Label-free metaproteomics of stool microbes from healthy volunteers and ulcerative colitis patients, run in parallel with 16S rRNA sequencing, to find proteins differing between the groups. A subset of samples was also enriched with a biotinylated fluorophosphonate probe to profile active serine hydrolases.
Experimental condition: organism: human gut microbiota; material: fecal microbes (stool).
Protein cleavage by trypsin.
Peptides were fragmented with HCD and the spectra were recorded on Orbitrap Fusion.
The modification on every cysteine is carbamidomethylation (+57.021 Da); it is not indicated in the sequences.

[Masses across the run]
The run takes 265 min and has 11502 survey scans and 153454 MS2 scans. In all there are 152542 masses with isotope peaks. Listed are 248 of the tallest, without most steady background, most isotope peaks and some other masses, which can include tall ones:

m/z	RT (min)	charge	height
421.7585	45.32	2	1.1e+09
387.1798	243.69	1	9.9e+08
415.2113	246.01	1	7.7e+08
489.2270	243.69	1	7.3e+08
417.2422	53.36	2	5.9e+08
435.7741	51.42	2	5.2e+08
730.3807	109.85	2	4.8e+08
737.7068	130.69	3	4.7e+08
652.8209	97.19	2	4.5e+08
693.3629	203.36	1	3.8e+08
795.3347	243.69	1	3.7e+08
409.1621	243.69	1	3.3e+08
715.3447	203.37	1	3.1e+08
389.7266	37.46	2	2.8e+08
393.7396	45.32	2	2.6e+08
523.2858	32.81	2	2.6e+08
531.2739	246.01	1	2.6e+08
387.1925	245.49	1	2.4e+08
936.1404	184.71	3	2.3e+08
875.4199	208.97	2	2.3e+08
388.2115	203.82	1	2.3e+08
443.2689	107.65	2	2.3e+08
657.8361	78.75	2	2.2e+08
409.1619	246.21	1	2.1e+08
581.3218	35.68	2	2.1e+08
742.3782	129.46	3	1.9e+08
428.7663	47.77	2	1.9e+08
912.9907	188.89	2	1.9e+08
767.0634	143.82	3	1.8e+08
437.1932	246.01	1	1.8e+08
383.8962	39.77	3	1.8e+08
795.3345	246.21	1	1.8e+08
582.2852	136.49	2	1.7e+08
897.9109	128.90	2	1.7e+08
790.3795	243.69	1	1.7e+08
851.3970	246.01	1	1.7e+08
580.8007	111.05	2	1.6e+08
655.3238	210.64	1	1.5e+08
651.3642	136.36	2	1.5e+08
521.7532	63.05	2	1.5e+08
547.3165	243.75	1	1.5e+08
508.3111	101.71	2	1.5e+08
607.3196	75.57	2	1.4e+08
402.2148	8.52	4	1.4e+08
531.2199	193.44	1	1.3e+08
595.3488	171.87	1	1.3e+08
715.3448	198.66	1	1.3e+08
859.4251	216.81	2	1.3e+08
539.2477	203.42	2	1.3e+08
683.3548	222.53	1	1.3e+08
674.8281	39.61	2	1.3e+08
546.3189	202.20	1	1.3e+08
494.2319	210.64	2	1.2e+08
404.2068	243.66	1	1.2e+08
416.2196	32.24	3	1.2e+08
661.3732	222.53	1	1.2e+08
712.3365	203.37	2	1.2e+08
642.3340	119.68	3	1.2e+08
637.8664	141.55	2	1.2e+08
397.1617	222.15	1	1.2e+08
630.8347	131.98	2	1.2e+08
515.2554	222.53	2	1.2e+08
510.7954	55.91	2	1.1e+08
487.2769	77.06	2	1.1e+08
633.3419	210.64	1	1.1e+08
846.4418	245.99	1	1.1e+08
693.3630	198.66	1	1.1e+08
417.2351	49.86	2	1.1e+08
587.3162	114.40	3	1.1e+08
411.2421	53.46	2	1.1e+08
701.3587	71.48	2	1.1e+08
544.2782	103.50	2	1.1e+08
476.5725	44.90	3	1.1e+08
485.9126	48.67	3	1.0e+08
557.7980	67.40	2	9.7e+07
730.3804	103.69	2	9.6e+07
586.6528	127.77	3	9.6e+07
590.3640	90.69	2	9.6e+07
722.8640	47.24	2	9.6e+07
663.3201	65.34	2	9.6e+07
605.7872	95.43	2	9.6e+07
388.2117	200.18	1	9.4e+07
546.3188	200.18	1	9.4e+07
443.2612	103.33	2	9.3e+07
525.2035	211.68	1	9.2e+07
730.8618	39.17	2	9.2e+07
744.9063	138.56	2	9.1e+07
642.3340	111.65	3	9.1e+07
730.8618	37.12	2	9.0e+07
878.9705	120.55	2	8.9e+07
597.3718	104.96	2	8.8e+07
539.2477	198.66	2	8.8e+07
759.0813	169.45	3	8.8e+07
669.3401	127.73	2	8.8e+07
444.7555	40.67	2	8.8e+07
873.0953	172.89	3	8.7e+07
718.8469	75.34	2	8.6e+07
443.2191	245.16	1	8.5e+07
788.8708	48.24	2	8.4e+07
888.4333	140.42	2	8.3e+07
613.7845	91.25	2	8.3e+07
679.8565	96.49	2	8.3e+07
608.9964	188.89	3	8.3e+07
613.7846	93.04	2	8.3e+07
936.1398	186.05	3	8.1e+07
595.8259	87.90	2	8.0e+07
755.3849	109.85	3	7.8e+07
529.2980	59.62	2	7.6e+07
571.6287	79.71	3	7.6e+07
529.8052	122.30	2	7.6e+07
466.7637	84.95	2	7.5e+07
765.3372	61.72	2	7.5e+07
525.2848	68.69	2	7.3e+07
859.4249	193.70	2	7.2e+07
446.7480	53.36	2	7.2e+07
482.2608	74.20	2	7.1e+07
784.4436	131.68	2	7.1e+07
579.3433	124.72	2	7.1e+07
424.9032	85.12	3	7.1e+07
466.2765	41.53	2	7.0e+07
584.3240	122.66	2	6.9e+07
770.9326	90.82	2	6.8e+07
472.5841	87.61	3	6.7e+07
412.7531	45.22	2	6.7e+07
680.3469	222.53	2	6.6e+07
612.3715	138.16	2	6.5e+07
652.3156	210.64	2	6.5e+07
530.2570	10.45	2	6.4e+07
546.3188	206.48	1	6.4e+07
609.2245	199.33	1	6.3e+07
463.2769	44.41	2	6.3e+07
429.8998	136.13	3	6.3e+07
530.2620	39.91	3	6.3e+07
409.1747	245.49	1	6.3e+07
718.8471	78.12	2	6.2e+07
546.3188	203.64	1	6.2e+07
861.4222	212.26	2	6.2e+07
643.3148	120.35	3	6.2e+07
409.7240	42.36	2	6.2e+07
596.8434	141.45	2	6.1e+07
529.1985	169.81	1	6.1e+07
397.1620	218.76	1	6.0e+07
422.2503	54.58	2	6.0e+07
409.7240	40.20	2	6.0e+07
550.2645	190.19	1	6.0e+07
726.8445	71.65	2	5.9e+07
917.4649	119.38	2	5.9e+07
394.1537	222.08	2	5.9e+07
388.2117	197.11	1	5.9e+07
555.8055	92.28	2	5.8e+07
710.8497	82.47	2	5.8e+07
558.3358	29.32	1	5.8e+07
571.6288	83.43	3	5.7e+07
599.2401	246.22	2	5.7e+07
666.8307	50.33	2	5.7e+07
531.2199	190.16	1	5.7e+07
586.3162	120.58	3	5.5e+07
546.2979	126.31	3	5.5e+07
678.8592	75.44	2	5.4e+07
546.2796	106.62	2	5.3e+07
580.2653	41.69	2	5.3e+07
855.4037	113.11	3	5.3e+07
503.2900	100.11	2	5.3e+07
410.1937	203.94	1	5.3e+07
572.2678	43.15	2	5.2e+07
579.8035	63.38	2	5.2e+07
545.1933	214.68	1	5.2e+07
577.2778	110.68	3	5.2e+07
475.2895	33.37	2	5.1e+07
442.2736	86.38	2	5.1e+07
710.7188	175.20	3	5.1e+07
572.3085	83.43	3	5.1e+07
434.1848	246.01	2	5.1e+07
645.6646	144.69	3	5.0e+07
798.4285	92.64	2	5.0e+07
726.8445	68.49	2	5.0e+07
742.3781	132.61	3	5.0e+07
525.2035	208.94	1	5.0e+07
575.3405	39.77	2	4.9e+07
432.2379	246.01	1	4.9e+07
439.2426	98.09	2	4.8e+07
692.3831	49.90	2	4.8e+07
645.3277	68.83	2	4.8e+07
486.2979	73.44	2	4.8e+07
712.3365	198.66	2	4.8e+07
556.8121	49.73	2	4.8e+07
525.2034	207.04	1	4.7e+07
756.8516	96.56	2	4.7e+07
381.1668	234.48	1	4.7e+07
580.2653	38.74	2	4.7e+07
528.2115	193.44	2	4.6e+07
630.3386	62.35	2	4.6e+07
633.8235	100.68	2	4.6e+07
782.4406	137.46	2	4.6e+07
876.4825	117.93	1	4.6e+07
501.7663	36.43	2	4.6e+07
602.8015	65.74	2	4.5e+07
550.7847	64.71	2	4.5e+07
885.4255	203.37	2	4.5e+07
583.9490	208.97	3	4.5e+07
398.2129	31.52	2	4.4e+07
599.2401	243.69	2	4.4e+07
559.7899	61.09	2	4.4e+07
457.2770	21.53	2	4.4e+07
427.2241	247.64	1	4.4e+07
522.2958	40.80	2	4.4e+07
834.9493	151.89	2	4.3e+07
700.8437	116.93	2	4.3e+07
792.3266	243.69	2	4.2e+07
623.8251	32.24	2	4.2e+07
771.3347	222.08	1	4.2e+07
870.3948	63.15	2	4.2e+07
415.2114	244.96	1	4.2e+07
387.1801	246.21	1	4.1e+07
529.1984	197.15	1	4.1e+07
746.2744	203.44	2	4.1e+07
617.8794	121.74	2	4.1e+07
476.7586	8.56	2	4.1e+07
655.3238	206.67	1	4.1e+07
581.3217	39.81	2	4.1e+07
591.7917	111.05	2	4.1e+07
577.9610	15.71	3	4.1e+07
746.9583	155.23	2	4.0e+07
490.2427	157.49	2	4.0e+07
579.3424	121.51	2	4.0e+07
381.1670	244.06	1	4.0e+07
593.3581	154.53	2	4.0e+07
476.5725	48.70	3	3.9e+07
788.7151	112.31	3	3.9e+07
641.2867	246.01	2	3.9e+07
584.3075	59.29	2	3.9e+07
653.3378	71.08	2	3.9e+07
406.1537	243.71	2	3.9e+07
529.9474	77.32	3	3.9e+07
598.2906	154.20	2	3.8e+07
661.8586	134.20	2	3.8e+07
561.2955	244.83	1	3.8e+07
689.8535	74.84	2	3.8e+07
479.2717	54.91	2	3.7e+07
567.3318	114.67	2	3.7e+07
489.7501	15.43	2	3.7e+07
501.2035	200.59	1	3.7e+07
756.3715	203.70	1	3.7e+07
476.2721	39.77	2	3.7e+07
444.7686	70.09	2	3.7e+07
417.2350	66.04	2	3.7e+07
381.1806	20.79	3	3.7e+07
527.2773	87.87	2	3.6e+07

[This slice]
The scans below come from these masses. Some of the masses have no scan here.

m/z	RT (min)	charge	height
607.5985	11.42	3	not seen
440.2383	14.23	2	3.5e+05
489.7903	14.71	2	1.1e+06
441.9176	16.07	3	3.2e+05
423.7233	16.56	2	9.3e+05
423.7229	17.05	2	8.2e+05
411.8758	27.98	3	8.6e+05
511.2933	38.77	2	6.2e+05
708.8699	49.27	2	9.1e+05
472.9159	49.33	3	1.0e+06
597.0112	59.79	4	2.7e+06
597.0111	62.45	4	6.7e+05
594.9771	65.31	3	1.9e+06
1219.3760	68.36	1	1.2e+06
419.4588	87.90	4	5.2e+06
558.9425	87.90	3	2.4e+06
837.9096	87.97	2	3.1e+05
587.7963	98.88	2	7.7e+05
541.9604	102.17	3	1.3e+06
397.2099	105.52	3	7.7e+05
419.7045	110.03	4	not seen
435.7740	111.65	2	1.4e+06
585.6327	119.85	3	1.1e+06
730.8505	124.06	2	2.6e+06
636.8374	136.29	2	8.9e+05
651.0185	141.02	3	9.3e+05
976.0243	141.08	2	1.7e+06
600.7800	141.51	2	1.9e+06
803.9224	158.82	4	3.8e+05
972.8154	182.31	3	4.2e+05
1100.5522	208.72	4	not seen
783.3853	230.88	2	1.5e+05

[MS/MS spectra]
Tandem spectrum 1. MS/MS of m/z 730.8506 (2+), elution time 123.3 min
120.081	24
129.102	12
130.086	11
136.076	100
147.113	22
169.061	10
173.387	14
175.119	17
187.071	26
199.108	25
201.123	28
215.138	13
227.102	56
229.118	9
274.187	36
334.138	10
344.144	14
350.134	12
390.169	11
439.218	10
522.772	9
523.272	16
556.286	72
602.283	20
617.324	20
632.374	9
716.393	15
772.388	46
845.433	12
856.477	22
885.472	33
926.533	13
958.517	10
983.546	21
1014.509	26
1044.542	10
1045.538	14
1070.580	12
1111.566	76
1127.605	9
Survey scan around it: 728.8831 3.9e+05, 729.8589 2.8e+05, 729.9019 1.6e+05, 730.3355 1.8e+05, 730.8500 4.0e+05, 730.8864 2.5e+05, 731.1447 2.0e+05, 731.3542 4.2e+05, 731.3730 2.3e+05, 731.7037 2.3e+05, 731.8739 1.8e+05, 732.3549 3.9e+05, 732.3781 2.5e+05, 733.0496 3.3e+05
Assignments: y1 +K at 147.11, y3 +YE at 439.22, y4 +Y at 602.28, y6 +GL at 772.39, y7 +I at 885.47, y8 +E at 1014.51, y9 +P at 1111.57, y9++ at 556.29, b2 +EG at 187.07, b3 +Y at 350.13, y1-H2O at 129.10, y1-NH3 at 130.09, b2-H2O at 169.06, int PE-CO at 199.11, int PE at 227.10, int YPE at 390.17, imm Y at 136.08
Putative IDs:
1. EGYPEIGLYYEK - confident, 99%

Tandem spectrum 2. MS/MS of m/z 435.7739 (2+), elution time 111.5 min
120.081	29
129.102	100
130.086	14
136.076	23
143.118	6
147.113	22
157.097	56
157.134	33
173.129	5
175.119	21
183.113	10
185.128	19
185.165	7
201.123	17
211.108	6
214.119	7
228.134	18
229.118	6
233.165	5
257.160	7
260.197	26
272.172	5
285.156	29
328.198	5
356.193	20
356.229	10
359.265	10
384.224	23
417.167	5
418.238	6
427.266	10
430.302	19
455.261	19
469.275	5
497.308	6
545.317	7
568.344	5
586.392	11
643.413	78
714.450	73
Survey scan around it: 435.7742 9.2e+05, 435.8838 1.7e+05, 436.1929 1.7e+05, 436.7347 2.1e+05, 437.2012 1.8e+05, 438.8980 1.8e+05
Assignments: y1 +K at 147.11, y2 +I at 260.20, y3 +V at 359.27, y4 +A at 430.30, y6 +GV at 586.39, y7 +G at 643.41, y8 +A at 714.45, b1 +(carb)-L at 157.10, b2 +A at 228.13, b3 +G at 285.16, y1-NH3 at 130.09, a1 at 129.10, a3 at 257.16, int GGV at 214.12
Putative IDs:
1. (carb)-LAGGVAVIK - probable, 85%
2. another sequence or form - unlikely, 15%

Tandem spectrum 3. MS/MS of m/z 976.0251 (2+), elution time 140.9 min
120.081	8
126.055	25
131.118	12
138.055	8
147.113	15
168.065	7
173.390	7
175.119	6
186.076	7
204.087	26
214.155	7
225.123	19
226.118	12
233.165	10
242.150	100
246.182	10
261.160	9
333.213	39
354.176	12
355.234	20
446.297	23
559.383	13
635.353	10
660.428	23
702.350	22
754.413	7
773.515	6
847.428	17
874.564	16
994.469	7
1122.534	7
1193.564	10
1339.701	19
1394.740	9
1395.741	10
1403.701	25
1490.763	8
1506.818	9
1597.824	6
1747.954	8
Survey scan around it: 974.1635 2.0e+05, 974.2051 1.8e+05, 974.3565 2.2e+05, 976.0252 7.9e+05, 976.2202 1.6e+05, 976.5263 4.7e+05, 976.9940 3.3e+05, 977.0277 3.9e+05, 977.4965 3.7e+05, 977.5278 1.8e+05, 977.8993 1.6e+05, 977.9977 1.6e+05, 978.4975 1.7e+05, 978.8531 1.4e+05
Assignments: y1 +K at 147.11, y2 +V at 246.18, y3 +S at 333.21, y4 +L at 446.30, y5 +L at 559.38, y6 +T at 660.43, y7 +L at 773.52, y8 +T at 874.56, y11 +GN(hexnac)M(ox) at 1395.74, b2 +LQ at 242.15, b3 +L at 355.23, b2-NH3 at 225.12, a2 at 214.16
Putative IDs:
1. LQLSNGN(hexnac)M(ox)TLTLLSVK - probable, 85%
2. another sequence or form - unlikely, 15%

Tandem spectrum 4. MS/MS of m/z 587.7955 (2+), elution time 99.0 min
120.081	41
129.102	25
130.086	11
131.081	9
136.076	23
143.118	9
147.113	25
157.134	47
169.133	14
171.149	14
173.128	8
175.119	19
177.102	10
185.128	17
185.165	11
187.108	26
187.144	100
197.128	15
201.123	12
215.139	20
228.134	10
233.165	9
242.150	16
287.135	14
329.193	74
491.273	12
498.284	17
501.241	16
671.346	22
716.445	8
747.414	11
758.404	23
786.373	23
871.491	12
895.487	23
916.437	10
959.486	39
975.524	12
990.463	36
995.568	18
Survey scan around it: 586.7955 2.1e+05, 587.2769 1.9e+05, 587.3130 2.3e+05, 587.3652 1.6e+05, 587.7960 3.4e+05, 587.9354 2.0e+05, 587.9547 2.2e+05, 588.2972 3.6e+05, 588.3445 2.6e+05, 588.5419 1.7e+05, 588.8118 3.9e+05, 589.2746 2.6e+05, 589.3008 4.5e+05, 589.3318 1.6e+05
Assignments: y1 +R at 175.12, y3 +PG at 329.19, y5 +GD at 501.24, y7 +GL at 671.35, y8 +D at 786.37, y10 +GF at 990.46, b2 +AI at 185.13, b3 +G at 242.15, a2 at 157.13, int GLG at 228.13, imm F at 120.08
Putative IDs:
1. AIGFDGLGDPGR - confident, 99%

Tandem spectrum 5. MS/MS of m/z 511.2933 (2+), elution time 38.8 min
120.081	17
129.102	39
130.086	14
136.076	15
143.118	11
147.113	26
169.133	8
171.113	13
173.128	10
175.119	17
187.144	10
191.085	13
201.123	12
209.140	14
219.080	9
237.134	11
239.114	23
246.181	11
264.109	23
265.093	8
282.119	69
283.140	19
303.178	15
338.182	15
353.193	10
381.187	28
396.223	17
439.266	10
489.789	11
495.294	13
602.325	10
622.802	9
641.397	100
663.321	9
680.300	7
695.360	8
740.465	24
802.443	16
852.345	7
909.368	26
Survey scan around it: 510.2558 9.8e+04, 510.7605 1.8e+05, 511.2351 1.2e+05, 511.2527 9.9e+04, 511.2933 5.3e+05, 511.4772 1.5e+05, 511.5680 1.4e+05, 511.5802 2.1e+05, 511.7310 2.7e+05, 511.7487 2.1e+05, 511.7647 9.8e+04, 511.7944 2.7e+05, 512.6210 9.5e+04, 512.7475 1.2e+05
Assignments: y1 +K at 147.11, y2 +V at 246.18, y6 at 641.40, y7 +V at 740.47, y8++ +H at 439.27, b2 +(carb)-TH at 282.12, b3 +V at 381.19, b6 +PGQ at 663.32, y1-H2O at 129.10, y1-NH3 at 130.09, b2-H2O at 264.11, a3 at 353.19, int HV-CO at 209.14, int HV at 237.13, int PGQ at 283.14, int PGQI at 396.22, int PGQIV at 495.29
Putative IDs:
1. (carb)-THVPGQIVK - probable, 85%
2. another sequence or form - unlikely, 15%

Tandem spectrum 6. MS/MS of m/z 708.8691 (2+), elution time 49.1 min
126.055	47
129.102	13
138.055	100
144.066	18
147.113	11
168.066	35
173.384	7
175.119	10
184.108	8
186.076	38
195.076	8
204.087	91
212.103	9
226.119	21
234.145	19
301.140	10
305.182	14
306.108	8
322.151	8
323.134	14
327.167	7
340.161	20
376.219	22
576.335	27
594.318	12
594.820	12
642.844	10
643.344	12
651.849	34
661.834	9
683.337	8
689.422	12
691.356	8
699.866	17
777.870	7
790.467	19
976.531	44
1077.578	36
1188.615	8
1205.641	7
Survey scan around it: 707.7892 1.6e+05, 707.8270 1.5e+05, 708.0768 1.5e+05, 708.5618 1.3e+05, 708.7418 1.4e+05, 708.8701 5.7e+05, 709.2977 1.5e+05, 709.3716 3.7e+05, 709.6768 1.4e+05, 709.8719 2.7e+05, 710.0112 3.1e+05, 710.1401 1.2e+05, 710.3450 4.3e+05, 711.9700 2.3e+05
Assignments: y1 +K at 147.11, y2 +S at 234.15, y3 +A at 305.18, y4 +A at 376.22, y6 +SI at 576.34, y7 +I at 689.42, y8 +T at 790.47, y10 +GE at 976.53, y11 +T at 1077.58, y12 +Q at 1205.64, y13++ +P at 651.85, b2 +NP at 212.10, b3 +Q at 340.16, y1-H2O at 129.10, y12-NH3 at 1188.62, y12-H2O++ at 594.32, y13-H2O++ at 642.84, b2-NH3 at 195.08, b3-H2O at 322.15, b3-NH3 at 323.13, a2 at 184.11, p-H2O++ at 699.87, int PQ at 226.12, int PQT at 327.17, y12-H2O++ isotope at 594.82, y13-H2O++ isotope at 643.34
Putative IDs:
1. NPQTGETISIAASK - confident, 99%

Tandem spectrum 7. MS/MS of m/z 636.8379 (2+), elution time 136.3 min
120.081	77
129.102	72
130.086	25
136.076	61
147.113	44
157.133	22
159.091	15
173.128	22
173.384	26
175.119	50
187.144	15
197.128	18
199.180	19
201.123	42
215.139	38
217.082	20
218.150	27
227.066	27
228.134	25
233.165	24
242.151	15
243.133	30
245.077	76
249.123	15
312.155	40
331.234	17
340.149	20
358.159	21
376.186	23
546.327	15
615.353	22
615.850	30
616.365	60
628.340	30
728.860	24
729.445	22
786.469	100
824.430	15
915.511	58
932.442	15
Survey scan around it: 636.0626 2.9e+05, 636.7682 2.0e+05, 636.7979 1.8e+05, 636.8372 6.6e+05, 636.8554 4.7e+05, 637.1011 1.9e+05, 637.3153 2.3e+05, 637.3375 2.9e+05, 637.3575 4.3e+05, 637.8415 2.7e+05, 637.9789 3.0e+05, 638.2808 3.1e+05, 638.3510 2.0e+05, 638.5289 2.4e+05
Assignments: y1 +K at 147.11, y2 +A at 218.15, y3 +I at 331.23, y6 +ADV at 616.37, y7 +L at 729.45, y8 +G at 786.47, y9 +E at 915.51, b2 +ED at 245.08, b3 +I at 358.16, y1-H2O at 129.10, y1-NH3 at 130.09, y2-NH3 at 201.12, b2-H2O at 227.07, b3-H2O at 340.15, a2 at 217.08, int IE-CO at 215.14, int GLA at 242.15, int IE at 243.13
Putative IDs:
1. EDIEGLADVIAK - confident, 99%

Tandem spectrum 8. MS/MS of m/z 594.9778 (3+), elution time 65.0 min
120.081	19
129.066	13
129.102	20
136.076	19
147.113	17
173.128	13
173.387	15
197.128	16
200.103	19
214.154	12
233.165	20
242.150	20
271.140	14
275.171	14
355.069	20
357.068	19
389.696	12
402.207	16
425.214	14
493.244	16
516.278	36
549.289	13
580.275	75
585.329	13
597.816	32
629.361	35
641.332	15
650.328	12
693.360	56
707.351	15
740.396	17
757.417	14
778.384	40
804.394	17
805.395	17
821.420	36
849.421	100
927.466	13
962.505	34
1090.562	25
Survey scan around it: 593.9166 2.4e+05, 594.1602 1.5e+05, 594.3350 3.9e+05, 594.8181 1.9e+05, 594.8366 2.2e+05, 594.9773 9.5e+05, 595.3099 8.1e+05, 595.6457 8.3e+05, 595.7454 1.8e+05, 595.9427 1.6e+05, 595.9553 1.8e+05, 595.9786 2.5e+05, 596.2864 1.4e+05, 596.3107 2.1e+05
Assignments: y1 +K at 147.11, y3 +GA at 275.17, y5 +AM(ox) at 493.24, y6 +S at 580.28, y7 +I at 693.36, y8 +Q at 821.42, b2 +AG at 129.07, b3 +A at 200.10, b4 +A at 271.14, b8 at 707.35, b9 +A at 778.38, b9++ at 389.70, b10 +A at 849.42, b10++ at 425.21, b11 +L at 962.51, b12 +Q at 1090.56, y1-H2O at 129.10, y6-CH4SO at 516.28, y7-CH4SO at 629.36, y8-CH4SO at 757.42, y8-NH3 at 804.39, y8-H2O++ at 402.21, int LQ-CO at 214.15, int LQ at 242.15, y8-NH3 isotope at 805.40
Putative IDs:
1. AGAAVAHEAALQISAM(ox)GAK - confident, 99%

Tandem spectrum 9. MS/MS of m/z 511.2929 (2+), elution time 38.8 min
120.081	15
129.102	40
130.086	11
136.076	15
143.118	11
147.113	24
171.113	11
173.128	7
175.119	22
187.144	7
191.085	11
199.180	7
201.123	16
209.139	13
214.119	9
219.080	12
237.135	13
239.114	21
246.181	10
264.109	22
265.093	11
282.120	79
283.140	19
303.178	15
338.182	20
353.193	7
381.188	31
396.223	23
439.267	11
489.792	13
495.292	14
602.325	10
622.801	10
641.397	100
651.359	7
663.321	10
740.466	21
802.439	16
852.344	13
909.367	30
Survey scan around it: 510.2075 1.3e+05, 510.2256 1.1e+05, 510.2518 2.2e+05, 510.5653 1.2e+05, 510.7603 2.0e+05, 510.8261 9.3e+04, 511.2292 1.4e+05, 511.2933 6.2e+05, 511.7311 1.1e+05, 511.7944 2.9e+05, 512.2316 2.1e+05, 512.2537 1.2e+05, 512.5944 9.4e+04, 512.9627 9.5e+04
Same precursor as scan 5 and at about the same time. Recurring here: that scan's b2, b3, b6, y1, y2, y6, y7 and y8++.
Assignments: y1 +K at 147.11, y2 +V at 246.18, y6 at 641.40, y7 +V at 740.47, y8++ +H at 439.27, b2 +(carb)-TH at 282.12, b3 +V at 381.19, b6 +PGQ at 663.32, y1-H2O at 129.10, y1-NH3 at 130.09, b2-H2O at 264.11, a3 at 353.19, int HV-CO at 209.14, int HV at 237.14, int PGQ at 283.14, int PGQI at 396.22, int PGQIV at 495.29
Putative IDs:
1. (carb)-THVPGQIVK - probable, 85%
2. another sequence or form - unlikely, 15%

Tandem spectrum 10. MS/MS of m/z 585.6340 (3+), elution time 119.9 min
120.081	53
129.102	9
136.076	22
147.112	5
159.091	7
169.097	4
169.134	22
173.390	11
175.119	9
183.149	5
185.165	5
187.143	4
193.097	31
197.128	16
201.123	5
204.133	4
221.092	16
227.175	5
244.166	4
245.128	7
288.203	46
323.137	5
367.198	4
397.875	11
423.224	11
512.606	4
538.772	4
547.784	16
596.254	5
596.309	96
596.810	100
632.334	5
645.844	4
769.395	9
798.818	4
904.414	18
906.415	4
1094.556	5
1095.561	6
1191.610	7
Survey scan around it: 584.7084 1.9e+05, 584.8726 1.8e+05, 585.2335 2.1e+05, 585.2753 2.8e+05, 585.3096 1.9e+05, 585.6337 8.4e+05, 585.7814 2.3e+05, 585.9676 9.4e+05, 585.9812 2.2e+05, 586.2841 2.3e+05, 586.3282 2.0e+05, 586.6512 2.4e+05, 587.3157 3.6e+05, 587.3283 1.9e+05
Assignments: y1 +R at 175.12, y2 +L at 288.20, y5 +TQD at 632.33, y6 +H at 769.40, y9 +PID at 1094.56, y9++ at 547.78, y10 +P at 1191.61, y10++ at 596.31, y11++ +V at 645.84, b2 +GY at 221.09, y9-H2O++ at 538.77, a2 at 193.10, int PV-CO at 169.13, int PV at 197.13, int FP at 245.13, int PPID at 423.22, imm F at 120.08, imm Y at 136.08, y10++ isotope at 596.81, y9 isotope at 1095.56
Putative IDs:
1. GYFPVPPIDHTQDLR - confident, 99%

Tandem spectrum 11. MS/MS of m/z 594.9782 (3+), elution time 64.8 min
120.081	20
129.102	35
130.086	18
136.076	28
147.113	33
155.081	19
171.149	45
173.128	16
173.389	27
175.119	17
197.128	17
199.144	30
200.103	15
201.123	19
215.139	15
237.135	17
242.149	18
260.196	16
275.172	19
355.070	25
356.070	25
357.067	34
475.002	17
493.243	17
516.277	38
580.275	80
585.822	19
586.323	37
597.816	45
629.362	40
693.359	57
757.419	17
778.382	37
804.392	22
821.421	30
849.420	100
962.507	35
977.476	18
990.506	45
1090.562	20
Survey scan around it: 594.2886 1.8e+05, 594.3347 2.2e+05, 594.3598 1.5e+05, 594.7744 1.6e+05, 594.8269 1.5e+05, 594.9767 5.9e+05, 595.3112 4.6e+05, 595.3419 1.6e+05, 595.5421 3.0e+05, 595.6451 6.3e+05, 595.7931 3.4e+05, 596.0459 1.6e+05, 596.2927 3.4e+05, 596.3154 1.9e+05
The same precursor as scan 8 and at about the same time. The peaks in common include that scan's b11, b12, y1, y3, y5, y6, y7 and y8.
Assignments: y1 +K at 147.11, y3 +GA at 275.17, y5 +AM(ox) at 493.24, y6 +S at 580.28, y7 +I at 693.36, y8 +Q at 821.42, b3 +AGA at 200.10, b9 at 778.38, b10 +A at 849.42, b11 +L at 962.51, b12 +Q at 1090.56, y1-H2O at 129.10, y1-NH3 at 130.09, y2-NH3 at 201.12, y6-CH4SO at 516.28, y7-CH4SO at 629.36, y8-CH4SO at 757.42, y8-NH3 at 804.39, int LQ at 242.15
Putative IDs:
1. AGAAVAHEAALQISAM(ox)GAK - confident, 99%

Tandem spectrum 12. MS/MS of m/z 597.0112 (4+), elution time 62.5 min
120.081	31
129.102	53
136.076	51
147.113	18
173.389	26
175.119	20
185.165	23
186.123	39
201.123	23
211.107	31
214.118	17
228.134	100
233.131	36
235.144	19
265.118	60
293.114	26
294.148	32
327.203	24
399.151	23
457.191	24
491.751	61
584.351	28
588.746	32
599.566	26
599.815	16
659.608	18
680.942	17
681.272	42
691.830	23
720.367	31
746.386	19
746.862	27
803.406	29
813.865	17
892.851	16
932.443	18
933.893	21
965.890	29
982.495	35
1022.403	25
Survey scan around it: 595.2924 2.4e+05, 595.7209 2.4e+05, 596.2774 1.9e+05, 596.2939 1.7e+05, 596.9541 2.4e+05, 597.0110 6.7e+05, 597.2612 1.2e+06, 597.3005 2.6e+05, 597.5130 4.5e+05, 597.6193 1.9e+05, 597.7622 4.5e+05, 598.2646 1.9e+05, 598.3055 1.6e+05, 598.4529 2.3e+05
Assignments: y1 +K at 147.11, y7++ at 457.19, y16++ at 965.89, b2 +IN at 228.13, b3 +V at 327.20, y1-H2O at 129.10, b2-NH3 at 211.11, imm F at 120.08
Putative IDs:
1. INVQFNNGEHGFDNKDM(diox)DMK - unlikely, 20%
2. INVQFNNGEHGFDNKDMDM(diox)K - unlikely, 20%
3. another sequence or form - possible, 60%

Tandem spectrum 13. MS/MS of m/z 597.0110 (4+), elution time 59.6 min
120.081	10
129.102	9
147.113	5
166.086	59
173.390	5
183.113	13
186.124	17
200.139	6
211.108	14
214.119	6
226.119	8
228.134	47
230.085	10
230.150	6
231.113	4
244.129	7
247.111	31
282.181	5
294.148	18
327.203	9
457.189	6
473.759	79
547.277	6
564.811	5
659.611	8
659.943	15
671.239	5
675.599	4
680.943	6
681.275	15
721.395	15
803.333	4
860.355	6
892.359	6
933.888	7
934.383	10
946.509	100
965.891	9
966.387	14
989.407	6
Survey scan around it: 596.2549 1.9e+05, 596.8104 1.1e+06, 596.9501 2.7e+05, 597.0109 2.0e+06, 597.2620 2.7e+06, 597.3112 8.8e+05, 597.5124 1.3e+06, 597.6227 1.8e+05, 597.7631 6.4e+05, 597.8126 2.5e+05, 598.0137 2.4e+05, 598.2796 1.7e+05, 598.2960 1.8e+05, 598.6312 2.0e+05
Assignments: y1 +K at 147.11, y2 +M(ox) at 294.15, y5 +DM(ox)D at 671.24, y7++ +NK at 457.19, y15++ at 892.36, y16++ +F at 965.89, b2 +IN at 228.13, b3 +V at 327.20, y1-H2O at 129.10, y2-CH4SO at 230.15, y15-CH4SO++ at 860.36, y16-CH4SO++ at 933.89, b2-NH3 at 211.11, a2 at 200.14, imm F at 120.08, y16-CH4SO++ isotope at 934.38, y16++ isotope at 966.39
Putative IDs:
1. INVQFNNGEHGFDNKDM(ox)DM(ox)K - probable, 90%

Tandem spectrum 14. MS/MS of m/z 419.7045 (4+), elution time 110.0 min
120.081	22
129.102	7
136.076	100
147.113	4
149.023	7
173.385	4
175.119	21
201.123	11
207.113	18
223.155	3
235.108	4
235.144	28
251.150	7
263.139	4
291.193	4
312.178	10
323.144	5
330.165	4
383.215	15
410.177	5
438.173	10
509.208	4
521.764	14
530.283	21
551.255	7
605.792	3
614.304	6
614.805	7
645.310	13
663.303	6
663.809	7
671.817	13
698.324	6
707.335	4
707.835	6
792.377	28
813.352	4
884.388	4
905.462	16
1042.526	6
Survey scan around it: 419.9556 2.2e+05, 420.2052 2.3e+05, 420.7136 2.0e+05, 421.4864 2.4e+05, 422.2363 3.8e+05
Assignments: y1 +R at 175.12, y2 +H at 312.18, y3 +A at 383.22, y4 +F at 530.28, y5 +D at 645.31, y6 +F at 792.38, y7 +L at 905.46, y8 +H at 1042.53, y8++ at 521.76, y10++ +GQ at 614.30, y11++ +N(deam) at 671.82, y12++ +A at 707.34, b2 +VY at 263.14, y10-NH3++ at 605.79, y11-NH3++ at 663.30, y12-H2O++ at 698.32, a2 at 235.14, int YA-CO at 207.11, int HL-CO at 223.16, int YA at 235.11, int HL at 251.15, int GQH at 323.14, int N(deam)GQH at 438.17, imm F at 120.08, imm Y at 136.08, y10++ isotope at 614.81, y11-NH3++ isotope at 663.81, y12++ isotope at 707.84
Putative IDs:
1. VYAN(deam)GQHLFDFAHR - confident, 98%

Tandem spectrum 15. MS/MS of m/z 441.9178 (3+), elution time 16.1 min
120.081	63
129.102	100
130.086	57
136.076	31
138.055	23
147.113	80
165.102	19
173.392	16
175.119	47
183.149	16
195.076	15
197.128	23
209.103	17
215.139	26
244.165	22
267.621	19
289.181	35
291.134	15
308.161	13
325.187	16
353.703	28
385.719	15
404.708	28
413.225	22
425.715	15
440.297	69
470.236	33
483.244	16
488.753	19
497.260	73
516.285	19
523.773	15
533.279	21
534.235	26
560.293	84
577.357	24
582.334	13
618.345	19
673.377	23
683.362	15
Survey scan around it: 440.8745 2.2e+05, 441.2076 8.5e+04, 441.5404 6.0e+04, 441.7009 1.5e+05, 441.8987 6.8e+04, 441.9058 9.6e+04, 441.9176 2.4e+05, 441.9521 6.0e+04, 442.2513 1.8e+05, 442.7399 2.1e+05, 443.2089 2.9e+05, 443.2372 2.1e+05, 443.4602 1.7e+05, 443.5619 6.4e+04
Assignments: y1 +K at 147.11, y6 at 618.35, b4 at 440.30, b5 +H at 577.36, b5++ at 289.18, b6++ +E at 353.70, b9++ +TEG at 497.26, y1-H2O at 129.10, y1-NH3 at 130.09, b2-NH3++ at 120.08, b10-H2O++ at 523.77
Putative IDs:
1. RVLAHETEGALK - probable, 90%

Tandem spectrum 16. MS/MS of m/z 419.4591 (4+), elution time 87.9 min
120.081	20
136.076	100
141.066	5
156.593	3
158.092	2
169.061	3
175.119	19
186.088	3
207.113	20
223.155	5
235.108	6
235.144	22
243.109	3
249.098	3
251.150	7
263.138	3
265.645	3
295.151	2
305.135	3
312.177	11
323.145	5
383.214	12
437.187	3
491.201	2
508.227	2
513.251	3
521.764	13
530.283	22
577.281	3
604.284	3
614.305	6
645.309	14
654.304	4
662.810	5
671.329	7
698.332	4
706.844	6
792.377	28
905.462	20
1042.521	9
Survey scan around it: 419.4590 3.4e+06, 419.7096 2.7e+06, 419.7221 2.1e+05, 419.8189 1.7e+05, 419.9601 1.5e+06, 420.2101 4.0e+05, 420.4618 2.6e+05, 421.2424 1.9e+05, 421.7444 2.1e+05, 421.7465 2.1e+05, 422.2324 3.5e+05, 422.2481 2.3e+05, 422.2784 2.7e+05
Against scan 14, the neutral mass is about 0.98 Da lighter. The peaks in common include scan 14's y3, y4, y5, y6, y7, y8, y8++ and y10++. Moved by the same mass, divided by the ion's charge: scan 14's y11++ to 671.33, y12++ to 706.84.
Assignments: y1 +R at 175.12, y2 +H at 312.18, y2++ at 156.59, y3 +A at 383.21, y4 +F at 530.28, y4++ at 265.65, y5 +D at 645.31, y6 +F at 792.38, y7 +L at 905.46, y8 +H at 1042.52, y8++ at 521.76, y10++ +GQ at 614.31, y11++ +N at 671.33, y12++ +A at 706.84, b2 +VY at 263.14, y1-NH3 at 158.09, y2-NH3 at 295.15, y4-NH3 at 513.25, y9-NH3++ at 577.28, y11-NH3++ at 662.81, y12-NH3++ at 698.33, a2 at 235.14, int AN at 186.09, int YA-CO at 207.11, int HL-CO at 223.16, int YA at 235.11, int ANG at 243.11, int HL at 251.15, int GQH at 323.15, int NGQH at 437.19, imm F at 120.08, imm Y at 136.08
Putative IDs:
1. VYANGQHLFDFAHR - confident, 99%

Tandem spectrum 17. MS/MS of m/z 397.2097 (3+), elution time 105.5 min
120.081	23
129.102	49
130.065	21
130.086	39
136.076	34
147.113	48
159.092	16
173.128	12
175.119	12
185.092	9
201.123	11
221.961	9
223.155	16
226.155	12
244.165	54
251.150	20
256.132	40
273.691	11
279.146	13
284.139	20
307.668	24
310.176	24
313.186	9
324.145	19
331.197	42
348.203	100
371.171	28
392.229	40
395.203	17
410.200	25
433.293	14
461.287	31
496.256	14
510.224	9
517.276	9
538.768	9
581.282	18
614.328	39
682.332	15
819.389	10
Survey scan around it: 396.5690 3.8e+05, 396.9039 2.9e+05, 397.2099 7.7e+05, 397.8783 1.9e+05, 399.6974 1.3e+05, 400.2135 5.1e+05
Assignments: y1 +K at 147.11, y2 +Y at 310.18, y3 +W at 496.26, y4 +W at 682.33, y5 +H at 819.39, y5++ at 410.20, y8++ +SGI at 538.77, b2 +LS at 201.12, y1-H2O at 129.10, y1-NH3 at 130.09, a2 at 173.13, int SGIH at 395.20, int HWW at 510.22, imm Y at 136.08, imm W at 159.09
Putative IDs:
1. LSGIHWWYK - confident, 99%

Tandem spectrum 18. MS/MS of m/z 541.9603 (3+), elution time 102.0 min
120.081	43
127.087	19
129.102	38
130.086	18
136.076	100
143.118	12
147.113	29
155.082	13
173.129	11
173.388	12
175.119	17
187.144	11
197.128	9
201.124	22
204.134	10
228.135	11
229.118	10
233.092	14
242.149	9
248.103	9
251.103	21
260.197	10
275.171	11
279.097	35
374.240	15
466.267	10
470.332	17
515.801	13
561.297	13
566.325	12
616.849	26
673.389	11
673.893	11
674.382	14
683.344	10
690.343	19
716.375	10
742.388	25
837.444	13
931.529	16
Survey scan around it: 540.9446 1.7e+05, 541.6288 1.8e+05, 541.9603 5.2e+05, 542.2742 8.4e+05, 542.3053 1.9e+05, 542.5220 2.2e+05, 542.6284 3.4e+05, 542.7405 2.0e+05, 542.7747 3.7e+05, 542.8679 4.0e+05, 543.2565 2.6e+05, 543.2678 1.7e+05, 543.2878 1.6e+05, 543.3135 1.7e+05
Assignments: y1 +K at 147.11, y2 +L at 260.20, y3++ +L at 187.14, y4 +P at 470.33, y8 at 931.53, y8++ at 466.27, y9++ +V at 515.80, y10++ +T at 566.33, y11++ +T at 616.85, y12++ +I at 673.39, b2 +YD at 279.10, y1-H2O at 129.10, y1-NH3 at 130.09, a2 at 251.10, int TV-CO at 173.13, int TV at 201.12, int DI at 229.12, imm Y at 136.08, y12++ isotope at 673.89
Putative IDs:
1. YDITTVM(ox)DAKPLLK - confident, 99%

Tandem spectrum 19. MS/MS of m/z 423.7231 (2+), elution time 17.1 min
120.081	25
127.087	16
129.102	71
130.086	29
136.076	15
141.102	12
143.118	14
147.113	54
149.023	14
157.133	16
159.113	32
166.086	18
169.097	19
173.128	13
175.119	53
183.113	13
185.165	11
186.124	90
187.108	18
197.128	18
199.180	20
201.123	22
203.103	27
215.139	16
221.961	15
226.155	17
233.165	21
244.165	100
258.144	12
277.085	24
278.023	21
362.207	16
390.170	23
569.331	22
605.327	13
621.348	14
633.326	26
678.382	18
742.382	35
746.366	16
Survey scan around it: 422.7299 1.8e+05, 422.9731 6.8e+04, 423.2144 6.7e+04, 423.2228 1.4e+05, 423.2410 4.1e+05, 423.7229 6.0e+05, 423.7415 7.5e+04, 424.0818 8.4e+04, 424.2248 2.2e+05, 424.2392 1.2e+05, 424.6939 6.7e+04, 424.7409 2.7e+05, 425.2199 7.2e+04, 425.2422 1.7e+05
Assignments: y1 +K at 147.11, y2 +P at 244.17, y5 +M(ox)EI at 633.33, y1-H2O at 129.10, y1-NH3 at 130.09, y2-H2O at 226.16, y5-CH4SO at 569.33, a2 at 186.12, int M(ox)EI at 390.17
Putative IDs:
1. NVM(ox)EIPK - confident, 99%

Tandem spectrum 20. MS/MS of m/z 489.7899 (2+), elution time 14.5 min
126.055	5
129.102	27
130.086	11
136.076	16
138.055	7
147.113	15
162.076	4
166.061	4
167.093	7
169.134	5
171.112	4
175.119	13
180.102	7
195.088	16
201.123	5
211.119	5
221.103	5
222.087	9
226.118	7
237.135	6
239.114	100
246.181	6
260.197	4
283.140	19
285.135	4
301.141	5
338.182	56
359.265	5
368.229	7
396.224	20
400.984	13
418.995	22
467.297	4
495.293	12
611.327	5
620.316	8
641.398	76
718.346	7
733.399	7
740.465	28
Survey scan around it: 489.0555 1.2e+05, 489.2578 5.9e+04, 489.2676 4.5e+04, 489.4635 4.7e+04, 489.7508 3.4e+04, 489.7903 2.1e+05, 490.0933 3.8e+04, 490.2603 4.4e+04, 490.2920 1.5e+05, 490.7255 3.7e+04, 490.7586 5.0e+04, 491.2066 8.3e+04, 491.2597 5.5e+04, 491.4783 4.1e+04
Against scan 9, this peptide measures about 43.01 Da lighter. Shared peaks include scan 9's y1, y2, y6 and y7. Moved by the same mass: that scan's b2 to 239.11, b3 to 338.18, b6 to 620.32.
Assignments: y1 +K at 147.11, y2 +V at 246.18, y3 +I at 359.27, y6 +PGQ at 641.40, y7 +V at 740.47, b2 +TH at 239.11, b3 +V at 338.18, b6 +PGQ at 620.32, b7 +I at 733.40, y1-H2O at 129.10, y1-NH3 at 130.09, b2-H2O at 221.10, a2 at 211.12, int HV at 237.14, int PGQ at 283.14, int PGQI at 396.22, int PGQIV at 495.29
Putative IDs:
1. THVPGQIVK - confident, 99%

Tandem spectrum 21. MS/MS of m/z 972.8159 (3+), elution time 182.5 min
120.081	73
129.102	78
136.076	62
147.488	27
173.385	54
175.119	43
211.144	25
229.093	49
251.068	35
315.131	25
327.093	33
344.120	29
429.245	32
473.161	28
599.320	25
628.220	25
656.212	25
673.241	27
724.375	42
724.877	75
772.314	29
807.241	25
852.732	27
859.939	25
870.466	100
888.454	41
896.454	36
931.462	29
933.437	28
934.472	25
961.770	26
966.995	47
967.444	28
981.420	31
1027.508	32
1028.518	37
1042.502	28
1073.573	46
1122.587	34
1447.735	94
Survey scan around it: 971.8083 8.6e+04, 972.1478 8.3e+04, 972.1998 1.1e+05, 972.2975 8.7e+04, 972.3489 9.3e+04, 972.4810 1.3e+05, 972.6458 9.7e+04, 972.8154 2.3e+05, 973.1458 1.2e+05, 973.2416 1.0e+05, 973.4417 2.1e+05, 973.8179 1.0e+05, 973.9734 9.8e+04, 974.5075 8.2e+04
Assignments: y13 at 1447.74, y13++ at 724.38, y16++ +GDV at 859.94, y26+++ at 896.45, b2 +NN at 229.09, b3 +D at 344.12, b4 +E at 473.16, b6 +AE at 673.24, b7 +V at 772.31, y1-H2O at 129.10, b3-NH3 at 327.09, b6-NH3 at 656.21, b9-NH3 at 967.44, int AAGD at 315.13, y13++ isotope at 724.88
Putative IDs:
1. NNDEAEVVLAAAGDVPTQEIM(ox)AASDKLK picked at isotope +1 - probable, 85%
2. another sequence or form - unlikely, 15%

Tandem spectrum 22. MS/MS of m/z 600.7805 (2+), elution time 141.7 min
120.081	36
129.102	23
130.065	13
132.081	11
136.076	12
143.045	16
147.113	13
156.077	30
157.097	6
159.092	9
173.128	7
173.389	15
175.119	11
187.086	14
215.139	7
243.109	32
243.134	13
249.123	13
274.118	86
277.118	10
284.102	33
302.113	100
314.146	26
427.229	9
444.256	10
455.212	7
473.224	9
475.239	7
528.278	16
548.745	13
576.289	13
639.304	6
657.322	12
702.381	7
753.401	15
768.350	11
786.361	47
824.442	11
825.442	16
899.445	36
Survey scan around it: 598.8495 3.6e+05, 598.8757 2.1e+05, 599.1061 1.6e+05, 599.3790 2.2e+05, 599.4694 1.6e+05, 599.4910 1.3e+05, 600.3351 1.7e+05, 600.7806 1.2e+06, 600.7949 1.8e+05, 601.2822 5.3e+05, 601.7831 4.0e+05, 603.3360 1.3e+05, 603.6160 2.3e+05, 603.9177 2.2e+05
Assignments: y1 +H at 156.08, y2 +S at 243.11, y3 +A at 314.15, y4 +I at 427.23, y5 +T at 528.28, y6 +E at 657.32, y7 +E at 786.36, y8 +I at 899.45, b2 +DW at 302.11, y6-H2O at 639.30, y7-H2O at 768.35, b2-H2O at 284.10, a2 at 274.12, int TI at 215.14, int IE at 243.13, int IEET at 473.22, imm W at 159.09
Putative IDs:
1. DWIEETIASH - confident, 99%

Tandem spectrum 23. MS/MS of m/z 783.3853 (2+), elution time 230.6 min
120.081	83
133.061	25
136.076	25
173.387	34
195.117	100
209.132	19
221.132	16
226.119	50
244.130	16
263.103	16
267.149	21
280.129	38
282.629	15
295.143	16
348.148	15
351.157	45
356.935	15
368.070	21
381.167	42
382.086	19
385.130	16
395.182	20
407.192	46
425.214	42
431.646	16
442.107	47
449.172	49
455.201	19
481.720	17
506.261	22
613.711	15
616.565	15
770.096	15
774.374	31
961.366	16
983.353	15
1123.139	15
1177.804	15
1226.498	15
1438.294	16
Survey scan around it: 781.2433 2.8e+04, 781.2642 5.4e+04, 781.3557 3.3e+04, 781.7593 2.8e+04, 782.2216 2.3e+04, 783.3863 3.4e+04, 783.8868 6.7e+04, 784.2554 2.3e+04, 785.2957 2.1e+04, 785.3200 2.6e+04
Assignments: -
Putative IDs: unidentified

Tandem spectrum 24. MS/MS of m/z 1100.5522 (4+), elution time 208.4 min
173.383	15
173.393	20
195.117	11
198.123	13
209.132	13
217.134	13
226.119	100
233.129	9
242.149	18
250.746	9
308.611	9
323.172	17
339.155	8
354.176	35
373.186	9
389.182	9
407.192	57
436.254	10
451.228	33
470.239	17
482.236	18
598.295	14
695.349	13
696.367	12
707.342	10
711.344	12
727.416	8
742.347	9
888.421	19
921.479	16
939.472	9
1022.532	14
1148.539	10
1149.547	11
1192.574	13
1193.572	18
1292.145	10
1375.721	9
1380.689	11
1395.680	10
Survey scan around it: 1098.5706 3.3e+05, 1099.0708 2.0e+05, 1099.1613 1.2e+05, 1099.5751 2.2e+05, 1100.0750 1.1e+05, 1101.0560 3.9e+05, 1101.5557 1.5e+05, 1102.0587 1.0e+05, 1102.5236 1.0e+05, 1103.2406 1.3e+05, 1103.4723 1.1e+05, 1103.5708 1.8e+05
Assignments: -
Putative IDs: no confident match

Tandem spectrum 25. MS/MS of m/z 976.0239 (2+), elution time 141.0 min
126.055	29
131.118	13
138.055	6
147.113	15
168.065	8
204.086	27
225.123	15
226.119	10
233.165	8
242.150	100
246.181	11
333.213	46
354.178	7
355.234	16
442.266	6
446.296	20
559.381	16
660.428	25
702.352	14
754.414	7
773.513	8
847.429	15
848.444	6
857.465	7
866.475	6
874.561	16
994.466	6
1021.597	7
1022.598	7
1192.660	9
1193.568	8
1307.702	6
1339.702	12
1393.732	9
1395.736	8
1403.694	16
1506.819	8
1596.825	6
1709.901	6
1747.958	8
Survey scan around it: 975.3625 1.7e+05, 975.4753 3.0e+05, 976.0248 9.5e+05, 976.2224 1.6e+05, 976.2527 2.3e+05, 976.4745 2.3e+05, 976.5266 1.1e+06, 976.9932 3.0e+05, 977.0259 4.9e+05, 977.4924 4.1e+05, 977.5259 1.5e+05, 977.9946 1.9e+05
Same precursor as scan 3 and at about the same time. A modification may sit on another residue here, which would move the fragments between the two sites. The peaks in common include that scan's y1, y2, y3, y4, y5, y6, y7 and y8.
Assignments: y1 +K at 147.11, y2 +V at 246.18, y3 +S at 333.21, y4 +L at 446.30, y5 +L at 559.38, y6 +T at 660.43, y7 +L at 773.51, y8 +T at 874.56, y9 +M(ox) at 1021.60, y11 +GN at 1192.66, y13 +SN(hexnac) at 1596.83, y14 +L at 1709.90, b2 +LQ at 242.15, b3 +L at 355.23, b4 +S at 442.27, b2-NH3 at 225.12, y9 isotope at 1022.60
Putative IDs:
1. LQLSN(hexnac)GNM(ox)TLTLLSVK - possible, 50%
2. LQLSNGN(hexnac)M(ox)TLTLLSVK - unlikely, 35%

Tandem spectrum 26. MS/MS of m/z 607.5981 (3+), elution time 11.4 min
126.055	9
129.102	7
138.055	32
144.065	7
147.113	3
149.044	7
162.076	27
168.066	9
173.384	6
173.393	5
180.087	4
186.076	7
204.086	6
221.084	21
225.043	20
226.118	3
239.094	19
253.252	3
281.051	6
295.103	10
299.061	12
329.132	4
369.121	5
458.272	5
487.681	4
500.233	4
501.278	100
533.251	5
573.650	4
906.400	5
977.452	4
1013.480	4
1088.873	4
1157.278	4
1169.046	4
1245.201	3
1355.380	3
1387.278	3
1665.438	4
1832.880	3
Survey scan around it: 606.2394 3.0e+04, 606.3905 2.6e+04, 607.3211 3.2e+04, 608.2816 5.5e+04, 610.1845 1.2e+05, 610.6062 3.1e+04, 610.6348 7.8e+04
Assignments: -
Putative IDs: not identified

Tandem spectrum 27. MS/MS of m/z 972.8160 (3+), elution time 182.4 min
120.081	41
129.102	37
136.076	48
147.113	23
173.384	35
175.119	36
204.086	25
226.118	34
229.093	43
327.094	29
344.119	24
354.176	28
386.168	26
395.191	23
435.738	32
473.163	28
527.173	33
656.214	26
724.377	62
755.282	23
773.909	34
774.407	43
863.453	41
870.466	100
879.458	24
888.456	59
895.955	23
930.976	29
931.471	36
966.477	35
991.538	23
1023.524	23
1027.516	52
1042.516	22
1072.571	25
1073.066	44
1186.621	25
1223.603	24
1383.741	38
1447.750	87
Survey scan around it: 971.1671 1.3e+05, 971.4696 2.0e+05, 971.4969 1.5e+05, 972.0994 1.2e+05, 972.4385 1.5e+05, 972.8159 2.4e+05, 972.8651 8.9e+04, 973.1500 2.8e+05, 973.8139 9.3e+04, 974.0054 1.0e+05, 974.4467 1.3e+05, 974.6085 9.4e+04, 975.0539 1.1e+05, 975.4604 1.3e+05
Assignments: y1 +K at 147.11, y8 at 879.46, y13 at 1447.75, y13++ at 724.38, y14++ +V at 773.91, y18++ at 930.98, y21++ +VLA at 1072.57, y23++ +EV at 1186.62, b2 +NN at 229.09, b3 +D at 344.12, b4 +E at 473.16, y1-H2O at 129.10, y13-CH4SO at 1383.74, b3-NH3 at 327.09, b5-NH3 at 527.17, b6-NH3 at 656.21, b7-NH3 at 755.28, y14++ isotope at 774.41, y18++ isotope at 931.47, y21++ isotope at 1073.07
Putative IDs:
1. NNDEAEVVLAAAGDVPTQEIM(ox)AASDKLK picked at isotope +1 - probable, 90%

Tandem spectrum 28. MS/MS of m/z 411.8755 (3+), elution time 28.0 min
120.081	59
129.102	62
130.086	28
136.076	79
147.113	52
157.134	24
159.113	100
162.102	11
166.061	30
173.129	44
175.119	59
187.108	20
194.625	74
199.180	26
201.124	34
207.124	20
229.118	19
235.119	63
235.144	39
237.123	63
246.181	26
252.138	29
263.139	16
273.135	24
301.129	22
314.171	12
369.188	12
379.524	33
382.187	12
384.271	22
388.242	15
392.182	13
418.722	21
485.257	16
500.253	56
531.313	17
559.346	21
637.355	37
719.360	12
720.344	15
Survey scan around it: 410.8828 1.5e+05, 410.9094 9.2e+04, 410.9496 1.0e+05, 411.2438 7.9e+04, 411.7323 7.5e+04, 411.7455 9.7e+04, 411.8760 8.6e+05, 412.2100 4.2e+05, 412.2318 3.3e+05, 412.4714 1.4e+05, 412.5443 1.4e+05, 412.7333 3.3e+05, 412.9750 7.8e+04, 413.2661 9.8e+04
Assignments: y1 +R at 175.12, y3 +GR at 388.24, y3++ at 194.63, y4++ +D at 252.14, y6++ +SF at 369.19, y7++ +V at 418.72, y8++ +Y at 500.25, y9+++ +H at 379.52, b2 +PH at 235.12, y4-H2O at 485.26, y6-H2O at 719.36, y6-NH3 at 720.34, a2 at 207.12, imm F at 120.08, imm Y at 136.08
Putative IDs:
1. PHYVSFDGRR - confident, 99%

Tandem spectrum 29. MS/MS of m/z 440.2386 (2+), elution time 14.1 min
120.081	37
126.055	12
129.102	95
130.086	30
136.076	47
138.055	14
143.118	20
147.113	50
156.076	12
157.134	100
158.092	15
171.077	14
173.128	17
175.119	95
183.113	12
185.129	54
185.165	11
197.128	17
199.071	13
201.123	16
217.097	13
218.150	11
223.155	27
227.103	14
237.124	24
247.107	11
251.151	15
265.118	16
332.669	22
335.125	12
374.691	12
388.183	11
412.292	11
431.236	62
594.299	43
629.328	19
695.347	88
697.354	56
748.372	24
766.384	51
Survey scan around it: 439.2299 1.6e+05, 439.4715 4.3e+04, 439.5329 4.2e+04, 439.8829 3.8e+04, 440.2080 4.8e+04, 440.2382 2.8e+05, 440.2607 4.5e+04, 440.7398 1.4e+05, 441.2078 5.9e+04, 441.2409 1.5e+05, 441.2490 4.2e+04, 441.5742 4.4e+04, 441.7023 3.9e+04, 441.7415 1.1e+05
Assignments: y1 +R at 175.12, y4 +ANA at 431.24, y5 +Y at 594.30, y6 +T at 695.35, y7 +A at 766.38, b2 +IA at 185.13, y1-NH3 at 158.09, y7-H2O at 748.37, y7-H2O++ at 374.69, a2 at 157.13, int TY-CO at 237.12, int TY-H2O at 247.11, int TY at 265.12, imm Y at 136.08
Putative IDs:
1. IATYANAR - probable, 90%

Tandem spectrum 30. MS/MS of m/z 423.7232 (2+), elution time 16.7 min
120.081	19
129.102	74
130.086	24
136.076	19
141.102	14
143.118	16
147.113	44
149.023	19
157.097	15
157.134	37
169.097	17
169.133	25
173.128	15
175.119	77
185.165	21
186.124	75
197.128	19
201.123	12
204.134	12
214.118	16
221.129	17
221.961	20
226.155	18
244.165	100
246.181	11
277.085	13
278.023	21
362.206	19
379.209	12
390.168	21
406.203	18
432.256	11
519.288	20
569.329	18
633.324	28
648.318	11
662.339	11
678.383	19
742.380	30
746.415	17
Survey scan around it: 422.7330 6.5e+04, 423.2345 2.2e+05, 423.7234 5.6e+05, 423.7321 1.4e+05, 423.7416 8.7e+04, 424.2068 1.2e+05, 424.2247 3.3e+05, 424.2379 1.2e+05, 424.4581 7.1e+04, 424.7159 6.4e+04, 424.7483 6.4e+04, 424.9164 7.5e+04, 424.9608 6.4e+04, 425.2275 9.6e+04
Same precursor as scan 19 and at about the same time. Shared peaks include scan 19's y1, y2 and y5.
Assignments: y1 +K at 147.11, y2 +P at 244.17, y5 +M(ox)EI at 633.32, b2 +NV at 214.12, y1-H2O at 129.10, y1-NH3 at 130.09, y2-H2O at 226.16, y5-CH4SO at 569.33, a2 at 186.12, int M(ox)EI at 390.17
Putative IDs:
1. NVM(ox)EIPK - probable, 95%

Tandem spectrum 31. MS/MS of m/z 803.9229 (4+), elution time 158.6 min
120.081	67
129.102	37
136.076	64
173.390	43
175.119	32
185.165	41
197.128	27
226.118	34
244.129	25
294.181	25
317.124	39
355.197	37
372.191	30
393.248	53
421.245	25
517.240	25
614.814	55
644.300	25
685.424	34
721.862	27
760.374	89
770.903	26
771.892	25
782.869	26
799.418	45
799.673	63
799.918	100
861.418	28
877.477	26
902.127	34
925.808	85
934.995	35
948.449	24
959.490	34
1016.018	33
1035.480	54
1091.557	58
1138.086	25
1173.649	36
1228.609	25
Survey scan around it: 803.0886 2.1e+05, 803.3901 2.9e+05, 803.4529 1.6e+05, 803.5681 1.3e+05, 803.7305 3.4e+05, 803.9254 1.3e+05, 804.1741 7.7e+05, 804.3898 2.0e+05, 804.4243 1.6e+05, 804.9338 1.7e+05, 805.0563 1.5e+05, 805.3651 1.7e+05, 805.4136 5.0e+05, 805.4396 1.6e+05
Assignments: y1 +R at 175.12, y12 at 1091.56, y13 +H at 1228.61, y13++ at 614.81, y16++ +VNV at 770.90, y20++ at 1016.02, y26+++ at 902.13, y27+++ +A at 925.81, b2 +QP at 226.12, b4-NH3 at 421.25, b13-H2O++ at 721.86, b14-NH3++ at 771.89, b16-H2O++ at 877.48, b17-NH3++ at 935.00, b22-H2O++ at 1138.09, p-H2O++++ at 799.42, p-NH3++++ at 799.67, int DK at 244.13, imm F at 120.08, imm Y at 136.08, p-NH3++++ isotope at 799.92
Putative IDs:
1. QPLVATDTIDKYDVLVNVHGGGFTGQAGAIR - probable, 90%

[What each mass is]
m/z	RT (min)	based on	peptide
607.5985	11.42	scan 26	no label
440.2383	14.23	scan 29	IATYANAR
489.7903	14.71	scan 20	THVPGQIVK
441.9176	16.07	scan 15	RVLAHETEGALK
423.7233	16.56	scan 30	NVM(ox)EIPK
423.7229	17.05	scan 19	NVM(ox)EIPK
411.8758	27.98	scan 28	PHYVSFDGRR
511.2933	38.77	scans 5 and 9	(carb)-THVPGQIVK
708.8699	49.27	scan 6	NPQTGETISIAASK
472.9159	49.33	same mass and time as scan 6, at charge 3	NPQTGETISIAASK
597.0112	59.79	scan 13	INVQFNNGEHGFDNKDM(ox)DM(ox)K
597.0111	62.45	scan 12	INVQFNNGEHGFDNKDM(diox)DMK (only a guess)
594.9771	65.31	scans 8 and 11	AGAAVAHEAALQISAM(ox)GAK
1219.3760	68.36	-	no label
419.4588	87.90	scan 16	VYANGQHLFDFAHR
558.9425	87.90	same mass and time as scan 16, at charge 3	VYANGQHLFDFAHR
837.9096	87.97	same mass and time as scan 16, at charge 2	VYANGQHLFDFAHR
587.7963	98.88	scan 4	AIGFDGLGDPGR
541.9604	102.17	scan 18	YDITTVM(ox)DAKPLLK
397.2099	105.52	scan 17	LSGIHWWYK
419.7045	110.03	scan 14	VYAN(deam)GQHLFDFAHR
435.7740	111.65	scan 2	(carb)-LAGGVAVIK
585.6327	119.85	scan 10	GYFPVPPIDHTQDLR
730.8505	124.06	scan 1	EGYPEIGLYYEK
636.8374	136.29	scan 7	EDIEGLADVIAK
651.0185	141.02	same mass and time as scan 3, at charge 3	LQLSNGN(hexnac)M(ox)TLTLLSVK
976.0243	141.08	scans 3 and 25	LQLSNGN(hexnac)M(ox)TLTLLSVK
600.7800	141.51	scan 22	DWIEETIASH
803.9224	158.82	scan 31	QPLVATDTIDKYDVLVNVHGGGFTGQAGAIR
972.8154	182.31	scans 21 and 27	NNDEAEVVLAAAGDVPTQEIM(ox)AASDKLK picked at isotope +1
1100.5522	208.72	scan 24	no label
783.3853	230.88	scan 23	no label